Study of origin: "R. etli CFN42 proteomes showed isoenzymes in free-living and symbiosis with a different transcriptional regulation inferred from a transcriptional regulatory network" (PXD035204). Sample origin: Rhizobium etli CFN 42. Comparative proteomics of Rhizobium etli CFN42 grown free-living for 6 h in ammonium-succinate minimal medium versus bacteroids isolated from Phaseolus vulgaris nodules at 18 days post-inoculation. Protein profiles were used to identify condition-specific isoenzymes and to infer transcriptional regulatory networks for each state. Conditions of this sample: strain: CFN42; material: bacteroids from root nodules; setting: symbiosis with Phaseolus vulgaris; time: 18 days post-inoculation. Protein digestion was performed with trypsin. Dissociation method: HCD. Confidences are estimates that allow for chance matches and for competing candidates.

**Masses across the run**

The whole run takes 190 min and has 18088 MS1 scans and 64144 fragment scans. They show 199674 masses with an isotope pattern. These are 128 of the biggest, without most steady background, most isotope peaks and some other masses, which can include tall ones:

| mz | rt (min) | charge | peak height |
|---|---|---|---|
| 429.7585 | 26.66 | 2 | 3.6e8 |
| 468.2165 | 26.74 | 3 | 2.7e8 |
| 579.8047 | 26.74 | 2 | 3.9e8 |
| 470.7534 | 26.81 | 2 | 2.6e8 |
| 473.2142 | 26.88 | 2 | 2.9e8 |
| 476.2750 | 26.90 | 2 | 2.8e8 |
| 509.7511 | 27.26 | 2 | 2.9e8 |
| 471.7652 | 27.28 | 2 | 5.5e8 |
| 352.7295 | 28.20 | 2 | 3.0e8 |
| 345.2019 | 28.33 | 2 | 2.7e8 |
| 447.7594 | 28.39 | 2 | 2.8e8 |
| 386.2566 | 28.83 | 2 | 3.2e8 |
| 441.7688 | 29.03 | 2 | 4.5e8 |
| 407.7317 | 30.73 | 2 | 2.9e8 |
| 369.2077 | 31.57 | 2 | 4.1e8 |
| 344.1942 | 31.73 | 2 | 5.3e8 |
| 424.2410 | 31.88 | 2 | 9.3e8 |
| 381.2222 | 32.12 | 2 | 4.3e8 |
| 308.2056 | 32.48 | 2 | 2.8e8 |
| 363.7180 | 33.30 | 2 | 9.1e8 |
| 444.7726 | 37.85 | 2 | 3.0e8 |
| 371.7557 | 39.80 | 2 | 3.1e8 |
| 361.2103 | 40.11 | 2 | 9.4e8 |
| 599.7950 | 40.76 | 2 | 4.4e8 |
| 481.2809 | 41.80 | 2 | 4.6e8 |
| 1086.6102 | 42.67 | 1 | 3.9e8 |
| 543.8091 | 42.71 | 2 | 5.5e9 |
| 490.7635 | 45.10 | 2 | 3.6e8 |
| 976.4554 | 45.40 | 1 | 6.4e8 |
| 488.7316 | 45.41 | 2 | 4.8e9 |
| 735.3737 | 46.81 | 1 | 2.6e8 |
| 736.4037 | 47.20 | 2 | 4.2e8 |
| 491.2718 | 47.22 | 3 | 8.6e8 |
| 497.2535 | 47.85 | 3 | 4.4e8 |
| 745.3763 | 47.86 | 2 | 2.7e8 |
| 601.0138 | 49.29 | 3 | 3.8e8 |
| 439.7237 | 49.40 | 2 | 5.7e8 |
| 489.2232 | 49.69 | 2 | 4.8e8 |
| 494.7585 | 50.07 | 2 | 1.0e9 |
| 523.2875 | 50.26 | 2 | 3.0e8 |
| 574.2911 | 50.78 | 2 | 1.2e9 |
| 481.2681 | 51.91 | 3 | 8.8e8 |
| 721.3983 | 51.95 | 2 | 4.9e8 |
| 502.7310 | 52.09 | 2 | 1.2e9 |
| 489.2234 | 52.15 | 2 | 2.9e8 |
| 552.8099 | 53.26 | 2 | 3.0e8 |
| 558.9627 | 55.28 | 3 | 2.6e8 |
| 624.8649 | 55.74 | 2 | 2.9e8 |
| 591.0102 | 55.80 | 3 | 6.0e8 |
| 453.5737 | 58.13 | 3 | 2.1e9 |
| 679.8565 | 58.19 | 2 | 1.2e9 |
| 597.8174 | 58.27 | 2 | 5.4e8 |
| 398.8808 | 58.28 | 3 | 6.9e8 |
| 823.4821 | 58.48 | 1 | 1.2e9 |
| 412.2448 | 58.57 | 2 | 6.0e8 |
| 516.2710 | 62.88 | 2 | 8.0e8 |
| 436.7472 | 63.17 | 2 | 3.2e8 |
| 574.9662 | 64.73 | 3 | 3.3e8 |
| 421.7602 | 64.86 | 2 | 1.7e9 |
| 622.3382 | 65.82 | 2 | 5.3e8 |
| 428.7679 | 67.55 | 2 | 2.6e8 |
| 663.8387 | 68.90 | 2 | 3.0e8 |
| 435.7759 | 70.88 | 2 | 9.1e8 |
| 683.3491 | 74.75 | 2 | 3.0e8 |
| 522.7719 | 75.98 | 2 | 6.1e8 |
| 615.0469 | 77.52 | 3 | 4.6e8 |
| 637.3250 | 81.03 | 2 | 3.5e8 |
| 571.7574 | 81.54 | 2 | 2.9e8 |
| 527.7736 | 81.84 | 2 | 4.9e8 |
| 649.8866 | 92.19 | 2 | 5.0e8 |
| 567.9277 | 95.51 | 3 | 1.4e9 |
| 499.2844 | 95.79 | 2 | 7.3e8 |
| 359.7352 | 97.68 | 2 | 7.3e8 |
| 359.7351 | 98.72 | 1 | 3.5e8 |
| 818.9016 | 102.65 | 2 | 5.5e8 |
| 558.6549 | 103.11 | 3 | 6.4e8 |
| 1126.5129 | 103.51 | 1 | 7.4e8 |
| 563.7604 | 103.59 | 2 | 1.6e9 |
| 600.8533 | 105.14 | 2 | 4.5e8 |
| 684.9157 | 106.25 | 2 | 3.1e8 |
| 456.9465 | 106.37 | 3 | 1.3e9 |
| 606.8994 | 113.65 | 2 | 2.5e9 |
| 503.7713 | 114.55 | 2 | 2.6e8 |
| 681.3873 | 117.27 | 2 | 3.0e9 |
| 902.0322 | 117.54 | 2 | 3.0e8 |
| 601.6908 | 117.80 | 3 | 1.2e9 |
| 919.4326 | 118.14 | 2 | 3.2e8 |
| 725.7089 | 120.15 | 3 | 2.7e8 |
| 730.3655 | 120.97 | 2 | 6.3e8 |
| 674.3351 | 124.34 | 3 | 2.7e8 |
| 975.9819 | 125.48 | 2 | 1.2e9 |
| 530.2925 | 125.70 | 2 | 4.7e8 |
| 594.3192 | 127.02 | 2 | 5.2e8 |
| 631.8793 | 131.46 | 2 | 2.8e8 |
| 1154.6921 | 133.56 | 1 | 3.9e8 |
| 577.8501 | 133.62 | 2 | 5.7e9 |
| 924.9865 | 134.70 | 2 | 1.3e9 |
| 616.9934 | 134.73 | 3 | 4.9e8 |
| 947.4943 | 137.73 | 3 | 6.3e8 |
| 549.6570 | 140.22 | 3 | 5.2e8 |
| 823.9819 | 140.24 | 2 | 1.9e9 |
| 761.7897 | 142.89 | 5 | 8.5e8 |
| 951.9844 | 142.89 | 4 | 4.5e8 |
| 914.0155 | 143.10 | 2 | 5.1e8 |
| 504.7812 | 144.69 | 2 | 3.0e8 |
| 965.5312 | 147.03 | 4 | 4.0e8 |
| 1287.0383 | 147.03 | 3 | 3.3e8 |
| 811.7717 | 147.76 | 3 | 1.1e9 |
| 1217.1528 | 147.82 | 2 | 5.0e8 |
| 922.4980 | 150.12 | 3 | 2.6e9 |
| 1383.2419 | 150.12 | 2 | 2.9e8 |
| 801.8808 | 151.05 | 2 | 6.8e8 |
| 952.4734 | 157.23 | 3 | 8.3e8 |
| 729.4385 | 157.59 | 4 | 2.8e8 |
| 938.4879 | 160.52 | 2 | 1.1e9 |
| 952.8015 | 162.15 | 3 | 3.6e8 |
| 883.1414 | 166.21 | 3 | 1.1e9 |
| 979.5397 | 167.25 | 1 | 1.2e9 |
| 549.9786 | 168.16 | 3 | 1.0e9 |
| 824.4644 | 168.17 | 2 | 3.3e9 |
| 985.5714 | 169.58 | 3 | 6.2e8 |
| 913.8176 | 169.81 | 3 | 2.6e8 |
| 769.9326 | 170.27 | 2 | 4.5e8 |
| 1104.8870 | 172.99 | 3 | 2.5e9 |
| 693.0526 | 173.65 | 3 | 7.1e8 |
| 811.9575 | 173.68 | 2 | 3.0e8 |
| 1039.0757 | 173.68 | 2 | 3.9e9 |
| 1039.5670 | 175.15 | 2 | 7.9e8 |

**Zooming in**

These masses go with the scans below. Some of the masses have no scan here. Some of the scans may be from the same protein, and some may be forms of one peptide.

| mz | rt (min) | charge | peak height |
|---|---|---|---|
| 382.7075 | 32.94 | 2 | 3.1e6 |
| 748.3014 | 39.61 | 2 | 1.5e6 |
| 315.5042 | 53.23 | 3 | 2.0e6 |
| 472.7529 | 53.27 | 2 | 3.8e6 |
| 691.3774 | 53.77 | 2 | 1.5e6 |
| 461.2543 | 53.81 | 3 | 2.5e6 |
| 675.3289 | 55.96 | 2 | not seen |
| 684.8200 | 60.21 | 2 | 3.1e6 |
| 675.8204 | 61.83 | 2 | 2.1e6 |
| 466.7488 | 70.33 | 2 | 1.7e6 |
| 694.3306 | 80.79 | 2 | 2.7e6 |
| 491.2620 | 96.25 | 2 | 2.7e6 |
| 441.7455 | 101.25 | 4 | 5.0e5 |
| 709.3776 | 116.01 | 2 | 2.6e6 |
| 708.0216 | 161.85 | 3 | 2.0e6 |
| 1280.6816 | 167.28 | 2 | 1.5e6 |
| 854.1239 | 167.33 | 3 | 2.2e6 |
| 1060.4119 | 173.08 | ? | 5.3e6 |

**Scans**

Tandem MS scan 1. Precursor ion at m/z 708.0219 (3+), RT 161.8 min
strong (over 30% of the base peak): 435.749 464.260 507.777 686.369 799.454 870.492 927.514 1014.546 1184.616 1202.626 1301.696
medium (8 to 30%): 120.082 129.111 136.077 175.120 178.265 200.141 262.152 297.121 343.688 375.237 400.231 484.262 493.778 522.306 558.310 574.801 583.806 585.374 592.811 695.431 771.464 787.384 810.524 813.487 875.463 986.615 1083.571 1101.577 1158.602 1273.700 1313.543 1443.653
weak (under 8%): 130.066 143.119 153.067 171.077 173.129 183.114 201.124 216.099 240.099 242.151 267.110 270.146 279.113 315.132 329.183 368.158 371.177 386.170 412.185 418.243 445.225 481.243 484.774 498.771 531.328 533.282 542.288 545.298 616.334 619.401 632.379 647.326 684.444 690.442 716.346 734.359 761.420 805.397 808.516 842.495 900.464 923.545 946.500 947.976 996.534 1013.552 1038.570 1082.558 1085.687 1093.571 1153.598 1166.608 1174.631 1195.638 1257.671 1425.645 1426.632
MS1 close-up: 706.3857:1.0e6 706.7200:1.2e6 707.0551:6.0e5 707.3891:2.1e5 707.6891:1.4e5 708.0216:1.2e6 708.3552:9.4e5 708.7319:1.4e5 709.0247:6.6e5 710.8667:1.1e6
Matched peaks:
* 175.120 = y1
* 418.243 = y4
* 531.328 = y5
* 632.379 = y6
* 761.420 = y7
* 875.463 = y8
* 946.500 = y9
* 1093.571 = y10
* 386.170 = b4
* 400.231 = y4-H2O
* 368.158 = b4-H2O
* 120.082 = imm. F
Putative peptide: AAQDTLAEASAFANETIAATR
Certainty: probable, 90%

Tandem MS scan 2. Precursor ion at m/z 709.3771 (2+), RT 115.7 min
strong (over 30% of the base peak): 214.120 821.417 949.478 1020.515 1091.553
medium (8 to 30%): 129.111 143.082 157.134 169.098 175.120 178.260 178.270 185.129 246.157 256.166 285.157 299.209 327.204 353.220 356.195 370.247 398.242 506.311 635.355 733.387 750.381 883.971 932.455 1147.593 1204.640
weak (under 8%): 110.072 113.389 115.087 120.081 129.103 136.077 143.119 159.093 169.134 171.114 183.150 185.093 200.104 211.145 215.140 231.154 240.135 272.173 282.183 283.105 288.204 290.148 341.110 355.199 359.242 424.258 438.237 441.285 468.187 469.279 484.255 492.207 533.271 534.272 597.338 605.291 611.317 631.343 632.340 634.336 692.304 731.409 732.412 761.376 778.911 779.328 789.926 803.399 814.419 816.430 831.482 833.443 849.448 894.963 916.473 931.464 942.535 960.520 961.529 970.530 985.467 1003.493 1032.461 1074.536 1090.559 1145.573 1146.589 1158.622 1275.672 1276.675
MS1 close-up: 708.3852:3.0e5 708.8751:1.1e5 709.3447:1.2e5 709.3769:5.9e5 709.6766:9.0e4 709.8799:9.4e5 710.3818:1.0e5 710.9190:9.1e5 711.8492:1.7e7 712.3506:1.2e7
Matched peaks:
* 175.120 = y1
* 246.157 = y2
* 359.242 = y3
* 506.311 = y4
* 635.355 = y5
* 750.381 = y6
* 821.417 = y7
* 949.478 = y8
* 1020.515 = y9
* 1091.553 = y10
* 1204.640 = y11
* 1275.672 = y12
* 143.082 = b2
* 214.120 = b3
* 327.204 = b4
* 398.242 = b5
* 469.279 = b6
* 597.338 = b7
* 931.464 = y8-H2O
* 932.455 = y8-NH3
* 1003.493 = y9-NH3
* 1074.536 = y10-NH3
* 115.087 = a2
* 299.209 = a4
* 370.247 = a5
* 441.285 = a6
* 157.134 = int. AL-CO
* 185.129 = int. AL
* 200.104 = int. AQ
* 256.166 = int. AAL
* 120.081 = imm. F
* 1276.675 = y12 isotope
Putative peptide: AAALAAQADEFIAR
Certainty: secure, 99%

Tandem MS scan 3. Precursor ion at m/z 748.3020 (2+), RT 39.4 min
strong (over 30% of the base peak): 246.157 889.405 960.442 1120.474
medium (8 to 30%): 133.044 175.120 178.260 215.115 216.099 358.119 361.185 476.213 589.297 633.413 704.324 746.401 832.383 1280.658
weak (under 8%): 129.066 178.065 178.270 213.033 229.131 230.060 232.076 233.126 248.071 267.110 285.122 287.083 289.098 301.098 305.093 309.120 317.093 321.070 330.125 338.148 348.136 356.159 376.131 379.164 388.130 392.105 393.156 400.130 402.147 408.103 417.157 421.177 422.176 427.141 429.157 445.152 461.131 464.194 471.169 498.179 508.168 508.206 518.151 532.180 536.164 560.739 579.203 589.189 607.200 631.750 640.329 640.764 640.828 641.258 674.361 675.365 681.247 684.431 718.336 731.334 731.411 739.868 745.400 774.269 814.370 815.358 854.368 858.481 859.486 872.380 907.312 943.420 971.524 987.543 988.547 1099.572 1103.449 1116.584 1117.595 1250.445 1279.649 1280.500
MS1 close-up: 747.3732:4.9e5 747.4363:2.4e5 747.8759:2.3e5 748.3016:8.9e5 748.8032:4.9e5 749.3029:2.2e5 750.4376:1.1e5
Matched peaks:
* 175.120 = y1
* 246.157 = y2
* 361.185 = y3
* 476.213 = y4
* 589.297 = y5
* 704.324 = y6
* 832.383 = y7
* 889.405 = y8
* 960.442 = y9
* 1120.474 = y10
* 560.739 = y10^2
* 1280.500 = y11
* 129.066 = b2
* 216.099 = b3
* 376.131 = b4
* 536.164 = b5
* 607.200 = b6
* 907.312 = b9
* 1250.445 = b12
* 229.131 = y2-NH3
* 814.370 = y7-H2O
* 815.358 = y7-NH3
* 872.380 = y8-NH3
* 943.420 = y9-NH3
* 1103.449 = y10-NH3
* 631.750 = y11-H2O^2
* 358.119 = b4-H2O
* 518.151 = b5-H2O
* 589.189 = b6-H2O
* 774.269 = b8-H2O
* 348.136 = a4
* 508.168 = a5
* 579.203 = a6
* 230.060 = int. SC[Carbamidomethyl]-H2O
* 232.076 = int. C[Carbamidomethyl]A
* 248.071 = int. SC[Carbamidomethyl]
* 287.083 = int. GSC[Carbamidomethyl]-H2O
* 289.098 = int. C[Carbamidomethyl]AG
* 305.093 = int. GSC[Carbamidomethyl]
* 321.070 = int. C[Carbamidomethyl]C[Carbamidomethyl]
* 392.105 = int. C[Carbamidomethyl]C[Carbamidomethyl]A
* 408.103 = int. SC[Carbamidomethyl]C[Carbamidomethyl]
* 417.157 = int. C[Carbamidomethyl]AGQ
* 133.044 = imm. C(cam)
Putative peptide: AGSC[Carbamidomethyl]C[Carbamidomethyl]AGQDIDDAR
Certainty: secure, 99%
Probable second peptide in the scan: SQYEQLAEQNRK [z=2] - b3 379.164, b4 508.206, y5 674.361, y6 745.400, y7 858.481

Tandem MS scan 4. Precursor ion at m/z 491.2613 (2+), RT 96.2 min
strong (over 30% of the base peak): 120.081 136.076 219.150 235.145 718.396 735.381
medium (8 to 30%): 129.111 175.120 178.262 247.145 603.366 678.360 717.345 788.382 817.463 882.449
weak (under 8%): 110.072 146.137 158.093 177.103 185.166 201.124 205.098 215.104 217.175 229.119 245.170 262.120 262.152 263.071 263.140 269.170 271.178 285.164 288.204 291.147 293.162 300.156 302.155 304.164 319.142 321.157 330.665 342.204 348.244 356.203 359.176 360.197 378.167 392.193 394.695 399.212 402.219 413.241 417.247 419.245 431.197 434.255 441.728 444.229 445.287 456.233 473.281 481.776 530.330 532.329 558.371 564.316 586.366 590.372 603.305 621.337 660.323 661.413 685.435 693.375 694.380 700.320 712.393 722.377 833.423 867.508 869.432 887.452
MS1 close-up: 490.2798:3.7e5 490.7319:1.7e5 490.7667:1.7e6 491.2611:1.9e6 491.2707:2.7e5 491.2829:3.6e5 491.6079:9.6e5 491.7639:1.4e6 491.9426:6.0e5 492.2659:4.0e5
Matched peaks:
* 175.120 = y1
* 417.247 = y3
* 564.316 = y4
* 621.337 = y5
* 735.381 = y7
* 882.449 = y8
* 441.728 = y8^2
* 247.145 = b2
* 304.164 = b3
* 678.360 = b7
* 158.093 = y1-NH3
* 219.150 = a2
* 262.120 = int. FGG
* 319.142 = int. FGGG
* 120.081 = imm. F
Putative peptide: VFGGGFIER
Certainty: secure, 99%
Probable second peptide in the scan: YVDAIMIR [z=2] - b2 263.140, y2 288.204, b3 378.167, y3 419.245, y4 532.329, y5 603.366, y6 718.396, y7 817.463

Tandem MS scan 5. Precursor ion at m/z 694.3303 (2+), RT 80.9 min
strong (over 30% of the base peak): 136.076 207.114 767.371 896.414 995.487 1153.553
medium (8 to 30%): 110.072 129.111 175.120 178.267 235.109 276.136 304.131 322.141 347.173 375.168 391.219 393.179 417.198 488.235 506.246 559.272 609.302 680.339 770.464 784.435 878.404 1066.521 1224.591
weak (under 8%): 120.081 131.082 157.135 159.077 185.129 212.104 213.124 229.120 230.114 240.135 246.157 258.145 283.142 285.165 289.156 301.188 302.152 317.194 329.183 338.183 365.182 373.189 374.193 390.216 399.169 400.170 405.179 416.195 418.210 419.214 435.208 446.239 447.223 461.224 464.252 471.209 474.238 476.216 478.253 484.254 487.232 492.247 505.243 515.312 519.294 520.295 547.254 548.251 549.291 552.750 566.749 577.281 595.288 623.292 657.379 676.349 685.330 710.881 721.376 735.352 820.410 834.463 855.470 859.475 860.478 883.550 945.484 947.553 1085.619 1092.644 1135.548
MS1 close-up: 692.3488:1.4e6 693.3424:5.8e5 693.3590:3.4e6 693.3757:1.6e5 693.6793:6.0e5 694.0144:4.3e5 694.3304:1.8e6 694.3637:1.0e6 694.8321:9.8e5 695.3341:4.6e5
Matched peaks:
* 175.120 = y1
* 246.157 = y2
* 317.194 = y3
* 446.239 = y4
* 609.302 = y5
* 680.339 = y6
* 767.371 = y7
* 896.414 = y8
* 995.487 = y9
* 1066.521 = y10
* 1153.553 = y11
* 577.281 = y11^2
* 1224.591 = y12
* 235.109 = b2
* 322.141 = b3
* 393.179 = b4
* 492.247 = b5
* 878.404 = y8-H2O
* 1135.548 = y11-H2O
* 304.131 = b3-H2O
* 375.168 = b4-H2O
* 474.238 = b5-H2O
* 207.114 = a2
* 365.182 = a4
* 464.252 = a5
* 685.330 = p-H2O^2
* 131.082 = int. AS-CO
* 159.077 = int. AS
* 212.104 = int. ASA-H2O
* 229.120 = int. VE
* 230.114 = int. ASA
* 240.135 = int. SAV-H2O
* 258.145 = int. SAV
* 329.183 = int. ASAV
* 136.076 = imm. Y
Putative peptide: YASAVESAYEAAR
Certainty: secure, 99%

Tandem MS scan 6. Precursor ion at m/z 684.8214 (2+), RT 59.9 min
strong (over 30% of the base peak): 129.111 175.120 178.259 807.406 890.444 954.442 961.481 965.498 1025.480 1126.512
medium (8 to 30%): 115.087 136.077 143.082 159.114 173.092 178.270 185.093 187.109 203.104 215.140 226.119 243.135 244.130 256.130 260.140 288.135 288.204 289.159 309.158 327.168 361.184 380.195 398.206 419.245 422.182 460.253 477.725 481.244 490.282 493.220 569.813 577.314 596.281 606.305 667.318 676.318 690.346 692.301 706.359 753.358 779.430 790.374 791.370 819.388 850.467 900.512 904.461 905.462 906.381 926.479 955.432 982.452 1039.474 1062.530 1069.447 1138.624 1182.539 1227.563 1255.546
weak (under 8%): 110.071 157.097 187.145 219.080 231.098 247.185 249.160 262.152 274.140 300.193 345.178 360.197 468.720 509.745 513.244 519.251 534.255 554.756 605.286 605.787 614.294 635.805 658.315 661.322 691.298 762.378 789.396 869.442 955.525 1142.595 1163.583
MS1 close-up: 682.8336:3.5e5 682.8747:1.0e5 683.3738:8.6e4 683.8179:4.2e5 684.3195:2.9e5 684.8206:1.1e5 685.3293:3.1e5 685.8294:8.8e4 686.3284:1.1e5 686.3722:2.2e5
Matched peaks:
* 175.120 = y1
* 361.184 = y3
* 460.253 = y4
* 690.346 = y6
* 819.388 = y7
* 982.452 = y8
* 1039.474 = y9
* 1126.512 = y10
* 1255.546 = y11
* 243.135 = b2
* 554.756 = y10-H2O^2
* 215.140 = a2
* 136.077 = imm. Y
Putative peptide: LESGYETEVGER
Certainty: secure, 99%
Probable second peptide in the scan: AATTAM[Oxidation]TESAMLR [z=2] - b2 143.082, b3 244.130, y2 288.204, b4 345.178, y3 419.245, y4 490.282, y5 577.314, y6 706.359, y7 807.406, y8 954.442, y9 1025.480

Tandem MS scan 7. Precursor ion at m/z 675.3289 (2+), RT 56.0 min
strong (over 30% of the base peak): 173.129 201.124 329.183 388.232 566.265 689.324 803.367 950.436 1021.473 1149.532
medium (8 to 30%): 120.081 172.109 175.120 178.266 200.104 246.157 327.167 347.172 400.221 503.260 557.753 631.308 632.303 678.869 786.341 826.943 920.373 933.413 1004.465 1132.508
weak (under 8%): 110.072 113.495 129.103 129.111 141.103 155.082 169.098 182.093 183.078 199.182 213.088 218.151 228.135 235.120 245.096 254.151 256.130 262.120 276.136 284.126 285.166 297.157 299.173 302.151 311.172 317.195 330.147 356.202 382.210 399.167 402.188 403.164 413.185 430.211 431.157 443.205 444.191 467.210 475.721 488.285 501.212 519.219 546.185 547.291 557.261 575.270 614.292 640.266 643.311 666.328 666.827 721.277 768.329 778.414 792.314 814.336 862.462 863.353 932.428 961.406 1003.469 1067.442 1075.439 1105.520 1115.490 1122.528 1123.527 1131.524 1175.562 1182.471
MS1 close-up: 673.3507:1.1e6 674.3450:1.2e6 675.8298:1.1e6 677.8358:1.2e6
Matched peaks:
* 175.120 = y1
* 246.157 = y2
* 317.195 = y3
* 388.232 = y4
* 503.260 = y5
* 632.303 = y6
* 689.324 = y7
* 803.367 = y8
* 402.188 = y8^2
* 950.436 = y9
* 475.721 = y9^2
* 1021.473 = y10
* 1149.532 = y11
* 575.270 = y11^2
* 201.124 = b2
* 329.183 = b3
* 400.221 = b4
* 547.291 = b5
* 614.292 = y6-H2O
* 786.341 = y8-NH3
* 932.428 = y9-H2O
* 933.413 = y9-NH3
* 467.210 = y9-NH3^2
* 1003.469 = y10-H2O
* 1131.524 = y11-H2O
* 1132.508 = y11-NH3
* 566.265 = y11-H2O^2
* 311.172 = b3-H2O
* 382.210 = b4-H2O
* 173.129 = a2
* 666.328 = p-H2O^2
* 172.109 = int. QA-CO
* 200.104 = int. QA
* 228.135 = int. VQ
* 262.120 = int. FN
* 299.173 = int. VQA
* 347.172 = int. QAF
* 120.081 = imm. F
* 666.827 = p-H2O^2 isotope
Putative peptide: TVQAFNGEDAAAR
Certainty: secure, 99%

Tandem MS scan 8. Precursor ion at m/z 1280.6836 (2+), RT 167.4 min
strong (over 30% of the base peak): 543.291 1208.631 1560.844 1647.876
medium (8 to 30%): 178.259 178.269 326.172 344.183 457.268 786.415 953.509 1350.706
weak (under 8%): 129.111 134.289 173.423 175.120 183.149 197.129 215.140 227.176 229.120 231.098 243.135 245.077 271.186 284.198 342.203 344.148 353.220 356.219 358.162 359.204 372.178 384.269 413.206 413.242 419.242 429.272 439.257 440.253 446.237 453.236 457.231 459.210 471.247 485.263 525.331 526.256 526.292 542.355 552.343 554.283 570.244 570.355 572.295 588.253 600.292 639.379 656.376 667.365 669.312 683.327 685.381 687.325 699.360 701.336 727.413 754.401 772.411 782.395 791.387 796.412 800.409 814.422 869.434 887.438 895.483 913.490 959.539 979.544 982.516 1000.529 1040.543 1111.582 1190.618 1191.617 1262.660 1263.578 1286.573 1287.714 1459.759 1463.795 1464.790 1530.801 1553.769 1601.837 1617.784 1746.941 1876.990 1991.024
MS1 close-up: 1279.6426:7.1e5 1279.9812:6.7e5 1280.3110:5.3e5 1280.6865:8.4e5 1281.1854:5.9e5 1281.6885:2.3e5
Matched peaks:
* 175.120 = y1
* 359.204 = y3
* 446.237 = y4
* 543.291 = y5
* 656.376 = y6
* 727.413 = y7
* 953.509 = y9
* 1040.543 = y10
* 1111.582 = y11
* 1208.631 = y12
* 1350.706 = y14
* 1463.795 = y15
* 1560.844 = y16
* 1647.876 = y17
* 1746.941 = y18
* 1991.024 = y20
* 215.140 = b2
* 344.183 = b3
* 457.268 = b4
* 570.355 = b5
* 685.381 = b6
* 814.422 = b7
* 913.490 = b8
* 1000.529 = b9
* 1190.618 = y12-H2O
* 772.411 = y16-NH3^2
* 197.129 = b2-H2O
* 326.172 = b3-H2O
* 439.257 = b4-H2O
* 552.343 = b5-H2O
* 667.365 = b6-H2O
* 796.412 = b7-H2O
* 895.483 = b8-H2O
* 982.516 = b9-H2O
* 429.272 = a4
* 542.355 = a5
* 227.176 = int. LL
* 229.120 = int. LD
* 231.098 = int. TE
* 243.135 = int. EL
* 245.077 = int. DE
* 342.203 = int. LLD
* 344.148 = int. DEV
* 353.220 = int. PIAA
* 356.219 = int. ELL
* 358.162 = int. LDE
* 413.206 = int. EVSP
* 457.231 = int. LDEV
* 471.247 = int. ELLD
* 1191.617 = y12-H2O isotope
* 1464.790 = y15 isotope
Putative peptide: LTELLDEVSPIAAPASPEALPSPSR
Certainty: secure, 99%

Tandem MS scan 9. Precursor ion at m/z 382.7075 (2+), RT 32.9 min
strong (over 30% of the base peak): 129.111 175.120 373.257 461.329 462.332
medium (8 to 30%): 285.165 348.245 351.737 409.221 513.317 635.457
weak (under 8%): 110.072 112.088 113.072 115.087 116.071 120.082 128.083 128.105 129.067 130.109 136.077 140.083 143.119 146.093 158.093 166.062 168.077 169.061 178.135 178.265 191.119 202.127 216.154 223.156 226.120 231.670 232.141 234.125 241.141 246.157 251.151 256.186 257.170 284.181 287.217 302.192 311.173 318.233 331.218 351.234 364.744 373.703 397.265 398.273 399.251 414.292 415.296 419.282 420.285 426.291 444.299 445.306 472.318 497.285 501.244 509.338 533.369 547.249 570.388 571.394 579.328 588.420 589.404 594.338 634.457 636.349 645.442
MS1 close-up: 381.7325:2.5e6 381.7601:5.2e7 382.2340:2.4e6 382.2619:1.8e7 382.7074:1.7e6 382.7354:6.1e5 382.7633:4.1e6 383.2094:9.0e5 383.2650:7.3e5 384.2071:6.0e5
Matched peaks:
* 175.120 = y1
* 246.157 = y2
* 409.221 = y3
* 579.328 = y5
* 636.349 = y6
* 168.077 = b2-H2O
* 169.061 = b2-NH3
* 501.244 = b5-H2O
* 158.093 = a2
* 373.703 = p-H2O^2
* 112.088 = imm. R-NH3
* 136.077 = imm. Y
Putative peptide: QGGIYAR
Certainty: probable, 90%

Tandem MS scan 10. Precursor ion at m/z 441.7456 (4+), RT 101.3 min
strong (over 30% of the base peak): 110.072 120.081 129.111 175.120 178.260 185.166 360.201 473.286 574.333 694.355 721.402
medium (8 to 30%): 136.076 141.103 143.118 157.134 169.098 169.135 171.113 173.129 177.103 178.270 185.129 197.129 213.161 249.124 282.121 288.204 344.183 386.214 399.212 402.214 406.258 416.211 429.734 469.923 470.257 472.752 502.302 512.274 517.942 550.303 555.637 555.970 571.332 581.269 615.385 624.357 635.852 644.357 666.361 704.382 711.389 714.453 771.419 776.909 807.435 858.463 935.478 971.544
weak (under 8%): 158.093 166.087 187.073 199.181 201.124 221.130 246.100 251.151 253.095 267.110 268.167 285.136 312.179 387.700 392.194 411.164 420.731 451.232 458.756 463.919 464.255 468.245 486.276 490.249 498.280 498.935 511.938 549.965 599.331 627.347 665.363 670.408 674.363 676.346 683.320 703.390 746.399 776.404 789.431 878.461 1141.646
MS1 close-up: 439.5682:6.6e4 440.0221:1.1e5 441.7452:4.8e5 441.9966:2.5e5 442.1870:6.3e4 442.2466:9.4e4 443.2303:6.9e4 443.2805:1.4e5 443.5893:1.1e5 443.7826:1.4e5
Matched peaks:
* 175.120 = y1
* 360.201 = y3
* 473.286 = y4
* 574.333 = y5
* 721.402 = y6
* 858.463 = y7
* 429.734 = y7^2
* 971.544 = y8
* 486.276 = y8^2
* 1141.646 = y10
* 571.332 = y10^2
* 635.852 = y11^2
* 704.382 = y12^2
* 469.923 = y12^3
* 498.935 = y13^3
* 776.404 = y14^2
* 517.942 = y14^3
* 555.637 = y15^3
* 213.161 = b2
* 158.093 = y1-NH3
* 703.390 = y6-H2O
* 420.731 = y7-H2O^2
* 185.166 = a2
* 143.118 = int. LG-CO
* 171.113 = int. LG
* 187.073 = int. EG
* 221.130 = int. FT-CO
* 249.124 = int. FT
* 251.151 = int. LH
* 267.110 = int. HE
* 282.121 = int. GSH
* 285.136 = int. HF
* 411.164 = int. GSHE
* 110.072 = imm. H
* 120.081 = imm. F
* 470.257 = y12^3 isotope
* 555.970 = y15^3 isotope
Putative peptide: VLGSHEGILHFTIGQR
Certainty: secure, 99%

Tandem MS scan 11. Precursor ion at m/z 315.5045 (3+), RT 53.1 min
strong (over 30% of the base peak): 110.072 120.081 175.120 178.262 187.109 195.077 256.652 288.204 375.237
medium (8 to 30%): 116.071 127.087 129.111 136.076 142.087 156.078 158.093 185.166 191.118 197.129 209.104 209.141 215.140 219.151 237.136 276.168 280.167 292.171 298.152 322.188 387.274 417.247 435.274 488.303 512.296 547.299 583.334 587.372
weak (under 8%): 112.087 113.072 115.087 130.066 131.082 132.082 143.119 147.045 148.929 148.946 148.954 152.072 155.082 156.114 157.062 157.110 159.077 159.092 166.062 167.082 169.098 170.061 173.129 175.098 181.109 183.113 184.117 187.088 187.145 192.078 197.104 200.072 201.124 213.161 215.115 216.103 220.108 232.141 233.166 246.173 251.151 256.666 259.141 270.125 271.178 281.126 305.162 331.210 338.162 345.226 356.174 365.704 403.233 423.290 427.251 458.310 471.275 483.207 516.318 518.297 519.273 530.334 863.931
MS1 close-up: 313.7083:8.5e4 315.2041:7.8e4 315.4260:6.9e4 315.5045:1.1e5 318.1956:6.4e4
Matched peaks:
* 175.120 = y1
* 276.168 = y2
* 375.237 = y3
* 512.296 = y4
* 256.652 = y4^2
* 583.334 = y5
* 292.171 = y5^2
* 365.704 = y6^2
* 157.110 = y1-H2O
* 158.093 = y1-NH3
* 259.141 = y2-NH3
* 187.109 = a2
* 173.129 = int. VT-CO
* 181.109 = int. AH-CO
* 183.113 = int. VT-H2O
* 201.124 = int. VT
* 209.104 = int. AH
* 209.141 = int. HV-CO
* 237.136 = int. HV
* 356.174 = int. FAH
* 110.072 = imm. H
* 112.087 = imm. R-NH3
* 120.081 = imm. F
Putative peptide: DVFAHVTR
Certainty: secure, 99%

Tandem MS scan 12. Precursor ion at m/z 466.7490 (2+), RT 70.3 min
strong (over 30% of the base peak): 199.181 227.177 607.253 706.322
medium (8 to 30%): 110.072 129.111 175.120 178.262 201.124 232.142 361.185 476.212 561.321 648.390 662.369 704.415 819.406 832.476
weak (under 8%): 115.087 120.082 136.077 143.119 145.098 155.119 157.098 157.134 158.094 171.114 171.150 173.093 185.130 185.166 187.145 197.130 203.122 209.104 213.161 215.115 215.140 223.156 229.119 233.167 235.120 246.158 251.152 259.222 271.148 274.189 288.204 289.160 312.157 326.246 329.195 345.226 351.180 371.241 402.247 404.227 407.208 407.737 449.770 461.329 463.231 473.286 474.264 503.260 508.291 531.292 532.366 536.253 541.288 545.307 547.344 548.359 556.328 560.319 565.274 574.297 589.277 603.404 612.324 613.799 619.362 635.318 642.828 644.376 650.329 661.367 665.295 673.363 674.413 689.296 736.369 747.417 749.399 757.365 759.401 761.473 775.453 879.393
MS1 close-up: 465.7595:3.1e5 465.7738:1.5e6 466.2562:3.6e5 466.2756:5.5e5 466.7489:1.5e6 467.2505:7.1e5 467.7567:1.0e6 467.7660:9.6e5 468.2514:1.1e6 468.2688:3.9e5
Matched peaks:
* 175.120 = y1
* 232.142 = y2
* 361.185 = y3
* 476.212 = y4
* 607.253 = y5
* 706.322 = y6
* 819.406 = y7
* 227.177 = b2
* 326.246 = b3
* 158.094 = y1-NH3
* 215.115 = y2-NH3
* 689.296 = y6-NH3
* 199.181 = a2
* 185.166 = int. LV-CO
* 213.161 = int. LV
Putative peptide: ILVMDEGR
Certainty: secure, 99%
Probable second peptide in the scan: VGLTSAGLGR [z=2] - b2 157.098, y3 345.226, y4 402.247, y5 473.286, y6 560.319, y7 661.367

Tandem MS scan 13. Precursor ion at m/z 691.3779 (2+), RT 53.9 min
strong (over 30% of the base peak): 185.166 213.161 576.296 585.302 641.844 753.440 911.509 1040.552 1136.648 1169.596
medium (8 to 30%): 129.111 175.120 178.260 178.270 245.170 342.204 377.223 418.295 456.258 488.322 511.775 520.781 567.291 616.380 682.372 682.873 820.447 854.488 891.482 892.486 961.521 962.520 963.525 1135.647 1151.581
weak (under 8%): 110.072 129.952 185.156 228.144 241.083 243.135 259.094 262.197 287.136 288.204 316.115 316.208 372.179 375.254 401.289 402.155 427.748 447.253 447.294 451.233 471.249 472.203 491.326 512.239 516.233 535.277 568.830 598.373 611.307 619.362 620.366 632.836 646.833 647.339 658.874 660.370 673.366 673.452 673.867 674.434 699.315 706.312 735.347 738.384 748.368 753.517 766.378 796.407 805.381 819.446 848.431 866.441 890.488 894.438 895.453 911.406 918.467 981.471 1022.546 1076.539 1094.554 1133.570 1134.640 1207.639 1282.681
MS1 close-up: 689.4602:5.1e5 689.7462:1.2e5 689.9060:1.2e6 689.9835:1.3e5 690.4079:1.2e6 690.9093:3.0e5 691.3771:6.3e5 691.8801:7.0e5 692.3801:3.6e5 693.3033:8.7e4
Matched peaks:
* 175.120 = y1
* 288.204 = y2
* 401.289 = y3
* 488.322 = y4
* 616.380 = y5
* 753.440 = y6
* 377.223 = y6^2
* 854.488 = y7
* 427.748 = y7^2
* 911.509 = y8
* 456.258 = y8^2
* 1040.552 = y9
* 520.781 = y9^2
* 1169.596 = y10
* 585.302 = y10^2
* 1282.681 = y11
* 641.844 = y11^2
* 213.161 = b2
* 342.204 = b3
* 471.249 = b4
* 766.378 = b7
* 894.438 = b8
* 981.471 = b9
* 1094.554 = b10
* 1207.639 = b11
* 598.373 = y5-H2O
* 447.253 = y8-H2O^2
* 1022.546 = y9-H2O
* 511.775 = y9-H2O^2
* 1151.581 = y10-H2O
* 576.296 = y10-H2O^2
* 632.836 = y11-H2O^2
* 611.307 = b6-H2O
* 748.368 = b7-H2O
* 1076.539 = b10-H2O
* 185.166 = a2
* 738.384 = a7
* 866.441 = a8
* 682.372 = p-H2O^2
* 241.083 = int. EE-H2O
* 243.135 = int. IE
* 259.094 = int. EE
* 316.115 = int. EEG
* 372.179 = int. IEE
* 110.072 = imm. H
* 682.873 = p-H2O^2 isotope
Putative peptide: VIEEGTHQSLIR
Certainty: secure, 99%

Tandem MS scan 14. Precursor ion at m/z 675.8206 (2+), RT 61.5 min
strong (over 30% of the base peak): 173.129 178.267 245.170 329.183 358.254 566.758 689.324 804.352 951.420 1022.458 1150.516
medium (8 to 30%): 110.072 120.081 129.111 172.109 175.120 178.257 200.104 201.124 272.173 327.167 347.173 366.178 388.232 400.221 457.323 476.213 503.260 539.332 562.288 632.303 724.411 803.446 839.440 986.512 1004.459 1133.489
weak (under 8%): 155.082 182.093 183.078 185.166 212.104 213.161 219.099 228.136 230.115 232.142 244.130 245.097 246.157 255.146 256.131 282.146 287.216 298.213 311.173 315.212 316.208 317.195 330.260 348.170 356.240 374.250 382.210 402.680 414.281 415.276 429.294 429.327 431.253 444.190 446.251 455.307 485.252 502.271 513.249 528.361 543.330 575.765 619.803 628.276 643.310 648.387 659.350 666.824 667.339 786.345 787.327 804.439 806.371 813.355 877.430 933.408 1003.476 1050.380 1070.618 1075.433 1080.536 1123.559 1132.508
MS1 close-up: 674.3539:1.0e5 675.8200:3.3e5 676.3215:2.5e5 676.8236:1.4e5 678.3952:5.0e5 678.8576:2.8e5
Relative to scan 7, the neutral mass is about 0.98 Da heavier. Shared peaks include scan 7's b4, y1, y2, y3, y4, y5, y6 and y7. Shifted by that mass, divided by the ion's charge: scan 7's y8 to 804.352, y8^2 to 402.680, y9 to 951.420, y9^2 to 476.213, y10 to 1022.458.
Matched peaks:
* 175.120 = y1
* 246.157 = y2
* 317.195 = y3
* 388.232 = y4
* 503.260 = y5
* 632.303 = y6
* 689.324 = y7
* 804.352 = y8
* 402.680 = y8^2
* 951.420 = y9
* 476.213 = y9^2
* 1022.458 = y10
* 1150.516 = y11
* 575.765 = y11^2
* 201.124 = b2
* 329.183 = b3
* 400.221 = b4
* 485.252 = y5-H2O
* 786.345 = y8-H2O
* 787.327 = y8-NH3
* 933.408 = y9-H2O
* 1132.508 = y11-H2O
* 1133.489 = y11-NH3
* 566.758 = y11-H2O^2
* 311.173 = b3-H2O
* 382.210 = b4-H2O
* 173.129 = a2
* 172.109 = int. QA-CO
* 200.104 = int. QA
* 228.136 = int. VQ
* 347.173 = int. QAF
* 120.081 = imm. F
Putative peptide: TVQAFN[Deamidated]GEDAAAR
Certainty: secure, 99%

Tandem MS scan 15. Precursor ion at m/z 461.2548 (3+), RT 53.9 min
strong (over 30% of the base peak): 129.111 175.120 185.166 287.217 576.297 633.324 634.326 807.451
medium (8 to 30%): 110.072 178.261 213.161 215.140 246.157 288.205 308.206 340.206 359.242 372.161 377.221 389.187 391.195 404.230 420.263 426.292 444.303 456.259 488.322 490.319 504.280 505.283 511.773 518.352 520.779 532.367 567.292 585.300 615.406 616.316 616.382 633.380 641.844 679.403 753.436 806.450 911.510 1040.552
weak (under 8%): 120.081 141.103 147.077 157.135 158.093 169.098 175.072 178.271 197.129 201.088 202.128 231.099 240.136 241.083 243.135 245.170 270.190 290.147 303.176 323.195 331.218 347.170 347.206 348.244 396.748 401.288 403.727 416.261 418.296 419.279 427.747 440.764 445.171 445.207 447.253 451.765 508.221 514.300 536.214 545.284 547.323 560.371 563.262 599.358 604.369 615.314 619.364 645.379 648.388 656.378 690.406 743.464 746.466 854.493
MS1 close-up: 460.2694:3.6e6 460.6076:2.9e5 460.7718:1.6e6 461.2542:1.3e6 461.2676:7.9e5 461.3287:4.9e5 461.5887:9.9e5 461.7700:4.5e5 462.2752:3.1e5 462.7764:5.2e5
The same neutral mass as scan 13, at another charge and at about the same time. Recurring here: scan 13's y7, y7^2, y8, y8^2, y9, y9^2, y10^2 and y11^2.
Matched peaks:
* 175.120 = y1
* 288.205 = y2
* 401.288 = y3
* 488.322 = y4
* 616.382 = y5
* 753.436 = y6
* 377.221 = y6^2
* 854.493 = y7
* 427.747 = y7^2
* 911.510 = y8
* 456.259 = y8^2
* 1040.552 = y9
* 520.779 = y9^2
* 585.300 = y10^2
* 641.844 = y11^2
* 213.161 = b2
* 158.093 = y1-NH3
* 599.358 = y5-NH3
* 447.253 = y8-H2O^2
* 511.773 = y9-H2O^2
* 576.297 = y10-H2O^2
* 185.166 = a2
* 110.072 = imm. H
Putative peptide: VIEEGTHQSLIR
Certainty: secure, 99%

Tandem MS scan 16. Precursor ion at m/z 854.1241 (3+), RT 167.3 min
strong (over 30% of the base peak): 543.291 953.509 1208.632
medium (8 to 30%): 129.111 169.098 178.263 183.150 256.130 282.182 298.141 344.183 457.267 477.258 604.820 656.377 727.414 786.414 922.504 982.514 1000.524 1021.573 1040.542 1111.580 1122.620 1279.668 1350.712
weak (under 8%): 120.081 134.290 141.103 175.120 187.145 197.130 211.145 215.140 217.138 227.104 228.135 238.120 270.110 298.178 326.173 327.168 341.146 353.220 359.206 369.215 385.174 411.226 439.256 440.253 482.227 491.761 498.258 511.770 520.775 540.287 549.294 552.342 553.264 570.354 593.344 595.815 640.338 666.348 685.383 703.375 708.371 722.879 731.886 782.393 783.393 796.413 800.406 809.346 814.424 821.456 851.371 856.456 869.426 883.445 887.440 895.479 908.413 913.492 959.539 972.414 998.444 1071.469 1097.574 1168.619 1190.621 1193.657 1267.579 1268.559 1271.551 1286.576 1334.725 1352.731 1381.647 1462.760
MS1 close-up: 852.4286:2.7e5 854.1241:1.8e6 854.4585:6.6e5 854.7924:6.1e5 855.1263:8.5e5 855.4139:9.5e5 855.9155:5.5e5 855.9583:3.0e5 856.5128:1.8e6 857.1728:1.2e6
The same neutral mass as scan 8, at another charge and at about the same time. Recurring here: that scan's y5, y6, y7, y9, y10, y11, y12 and y14.
Matched peaks:
* 175.120 = y1
* 359.206 = y3
* 543.291 = y5
* 656.377 = y6
* 727.414 = y7
* 856.456 = y8
* 953.509 = y9
* 477.258 = y9^2
* 1040.542 = y10
* 520.775 = y10^2
* 1111.580 = y11
* 1208.632 = y12
* 604.820 = y12^2
* 1279.668 = y13
* 640.338 = y13^2
* 1350.712 = y14
* 215.140 = b2
* 344.183 = b3
* 457.267 = b4
* 570.354 = b5
* 685.383 = b6
* 814.424 = b7
* 913.492 = b8
* 1000.524 = b9
* 1097.574 = b10
* 1352.731 = b13
* 511.770 = y10-H2O^2
* 1190.621 = y12-H2O
* 595.815 = y12-H2O^2
* 197.130 = b2-H2O
* 326.173 = b3-H2O
* 439.256 = b4-H2O
* 552.342 = b5-H2O
* 796.413 = b7-H2O
* 895.479 = b8-H2O
* 982.514 = b9-H2O
* 1334.725 = b13-H2O
* 187.145 = a2
* 141.103 = int. AP-CO
* 169.098 = int. AP
* 183.150 = int. PI-CO
* 211.145 = int. PI
* 227.104 = int. PE
* 238.120 = int. PAS-H2O
* 256.130 = int. PAS
* 282.182 = int. PIA
* 298.141 = int. PEA
* 298.178 = int. SPI
* 327.168 = int. APAS
* 353.220 = int. PIAA
* 369.215 = int. SPIA
* 385.174 = int. ASPE
* 411.226 = int. PEAL
* 482.227 = int. PASPE
* 553.264 = int. PASPEA
Putative peptide: LTELLDEVSPIAAPASPEALPSPSR
Certainty: secure, 99%

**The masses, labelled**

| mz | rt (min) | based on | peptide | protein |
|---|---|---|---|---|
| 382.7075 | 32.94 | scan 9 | QGGIYAR | Probable multidrug ABC transporter, ATP-binding protein (Q2K4H3) |
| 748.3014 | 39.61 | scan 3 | AGSC[Carbamidomethyl]C[Carbamidomethyl]AGQDIDDAR | mnmA |
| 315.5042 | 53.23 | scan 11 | DVFAHVTR | Probable multidrug ABC transporter, ATP-binding protein (Q2K4H3) |
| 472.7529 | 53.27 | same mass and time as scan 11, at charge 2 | DVFAHVTR | Probable multidrug ABC transporter, ATP-binding protein (Q2K4H3) |
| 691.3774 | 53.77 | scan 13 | VIEEGTHQSLIR | Probable multidrug ABC transporter, ATP-binding protein (Q2K4H3) |
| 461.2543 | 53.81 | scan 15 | VIEEGTHQSLIR | Probable multidrug ABC transporter, ATP-binding protein (Q2K4H3) |
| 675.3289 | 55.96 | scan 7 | TVQAFNGEDAAAR | Probable multidrug ABC transporter, ATP-binding protein (Q2K4H3) |
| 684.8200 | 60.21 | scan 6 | LESGYETEVGER | Probable multidrug ABC transporter, ATP-binding protein (Q2K4H3) |
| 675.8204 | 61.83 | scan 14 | TVQAFN[Deamidated]GEDAAAR | Probable multidrug ABC transporter, ATP-binding protein (Q2K4H3) |
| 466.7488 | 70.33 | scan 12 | ILVMDEGR | Probable multidrug ABC transporter, ATP-binding protein (Q2K4H3) |
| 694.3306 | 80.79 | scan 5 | YASAVESAYEAAR | Probable multidrug ABC transporter, ATP-binding protein (Q2K4H3) |
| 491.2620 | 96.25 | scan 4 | VFGGGFIER | mnmA |
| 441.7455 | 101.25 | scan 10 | VLGSHEGILHFTIGQR | mnmA |
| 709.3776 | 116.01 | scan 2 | AAALAAQADEFIAR | Probable multidrug ABC transporter, ATP-binding protein (Q2K4H3) |
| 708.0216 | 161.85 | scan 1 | AAQDTLAEASAFANETIAATR | Probable multidrug ABC transporter, ATP-binding protein (Q2K4H3) |
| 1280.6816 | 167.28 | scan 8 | LTELLDEVSPIAAPASPEALPSPSR | Probable multidrug ABC transporter, ATP-binding protein (Q2K4H3) |
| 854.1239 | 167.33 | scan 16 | LTELLDEVSPIAAPASPEALPSPSR | Probable multidrug ABC transporter, ATP-binding protein (Q2K4H3) |
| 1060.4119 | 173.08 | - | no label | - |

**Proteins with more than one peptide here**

- Scans 1, 2, 5, 6, 7, 8, 9, 11, 12, 13, 14, 15 and 16: 10 peptides of Probable multidrug ABC transporter, ATP-binding protein (RHE_CH03507, Q2K4H3). These scans cover residues 83-90, 175-208, 210-222, 298-322, 435-460 and 531-557 of its 575 residues.
- Scans 3, 4 and 10: 3 peptides of tRNA-specific 2-thiouridylase MnmA (mnmA, Q2K4M8). These scans cover residues 65-78, 253-268 and 379-387 of its 408 residues.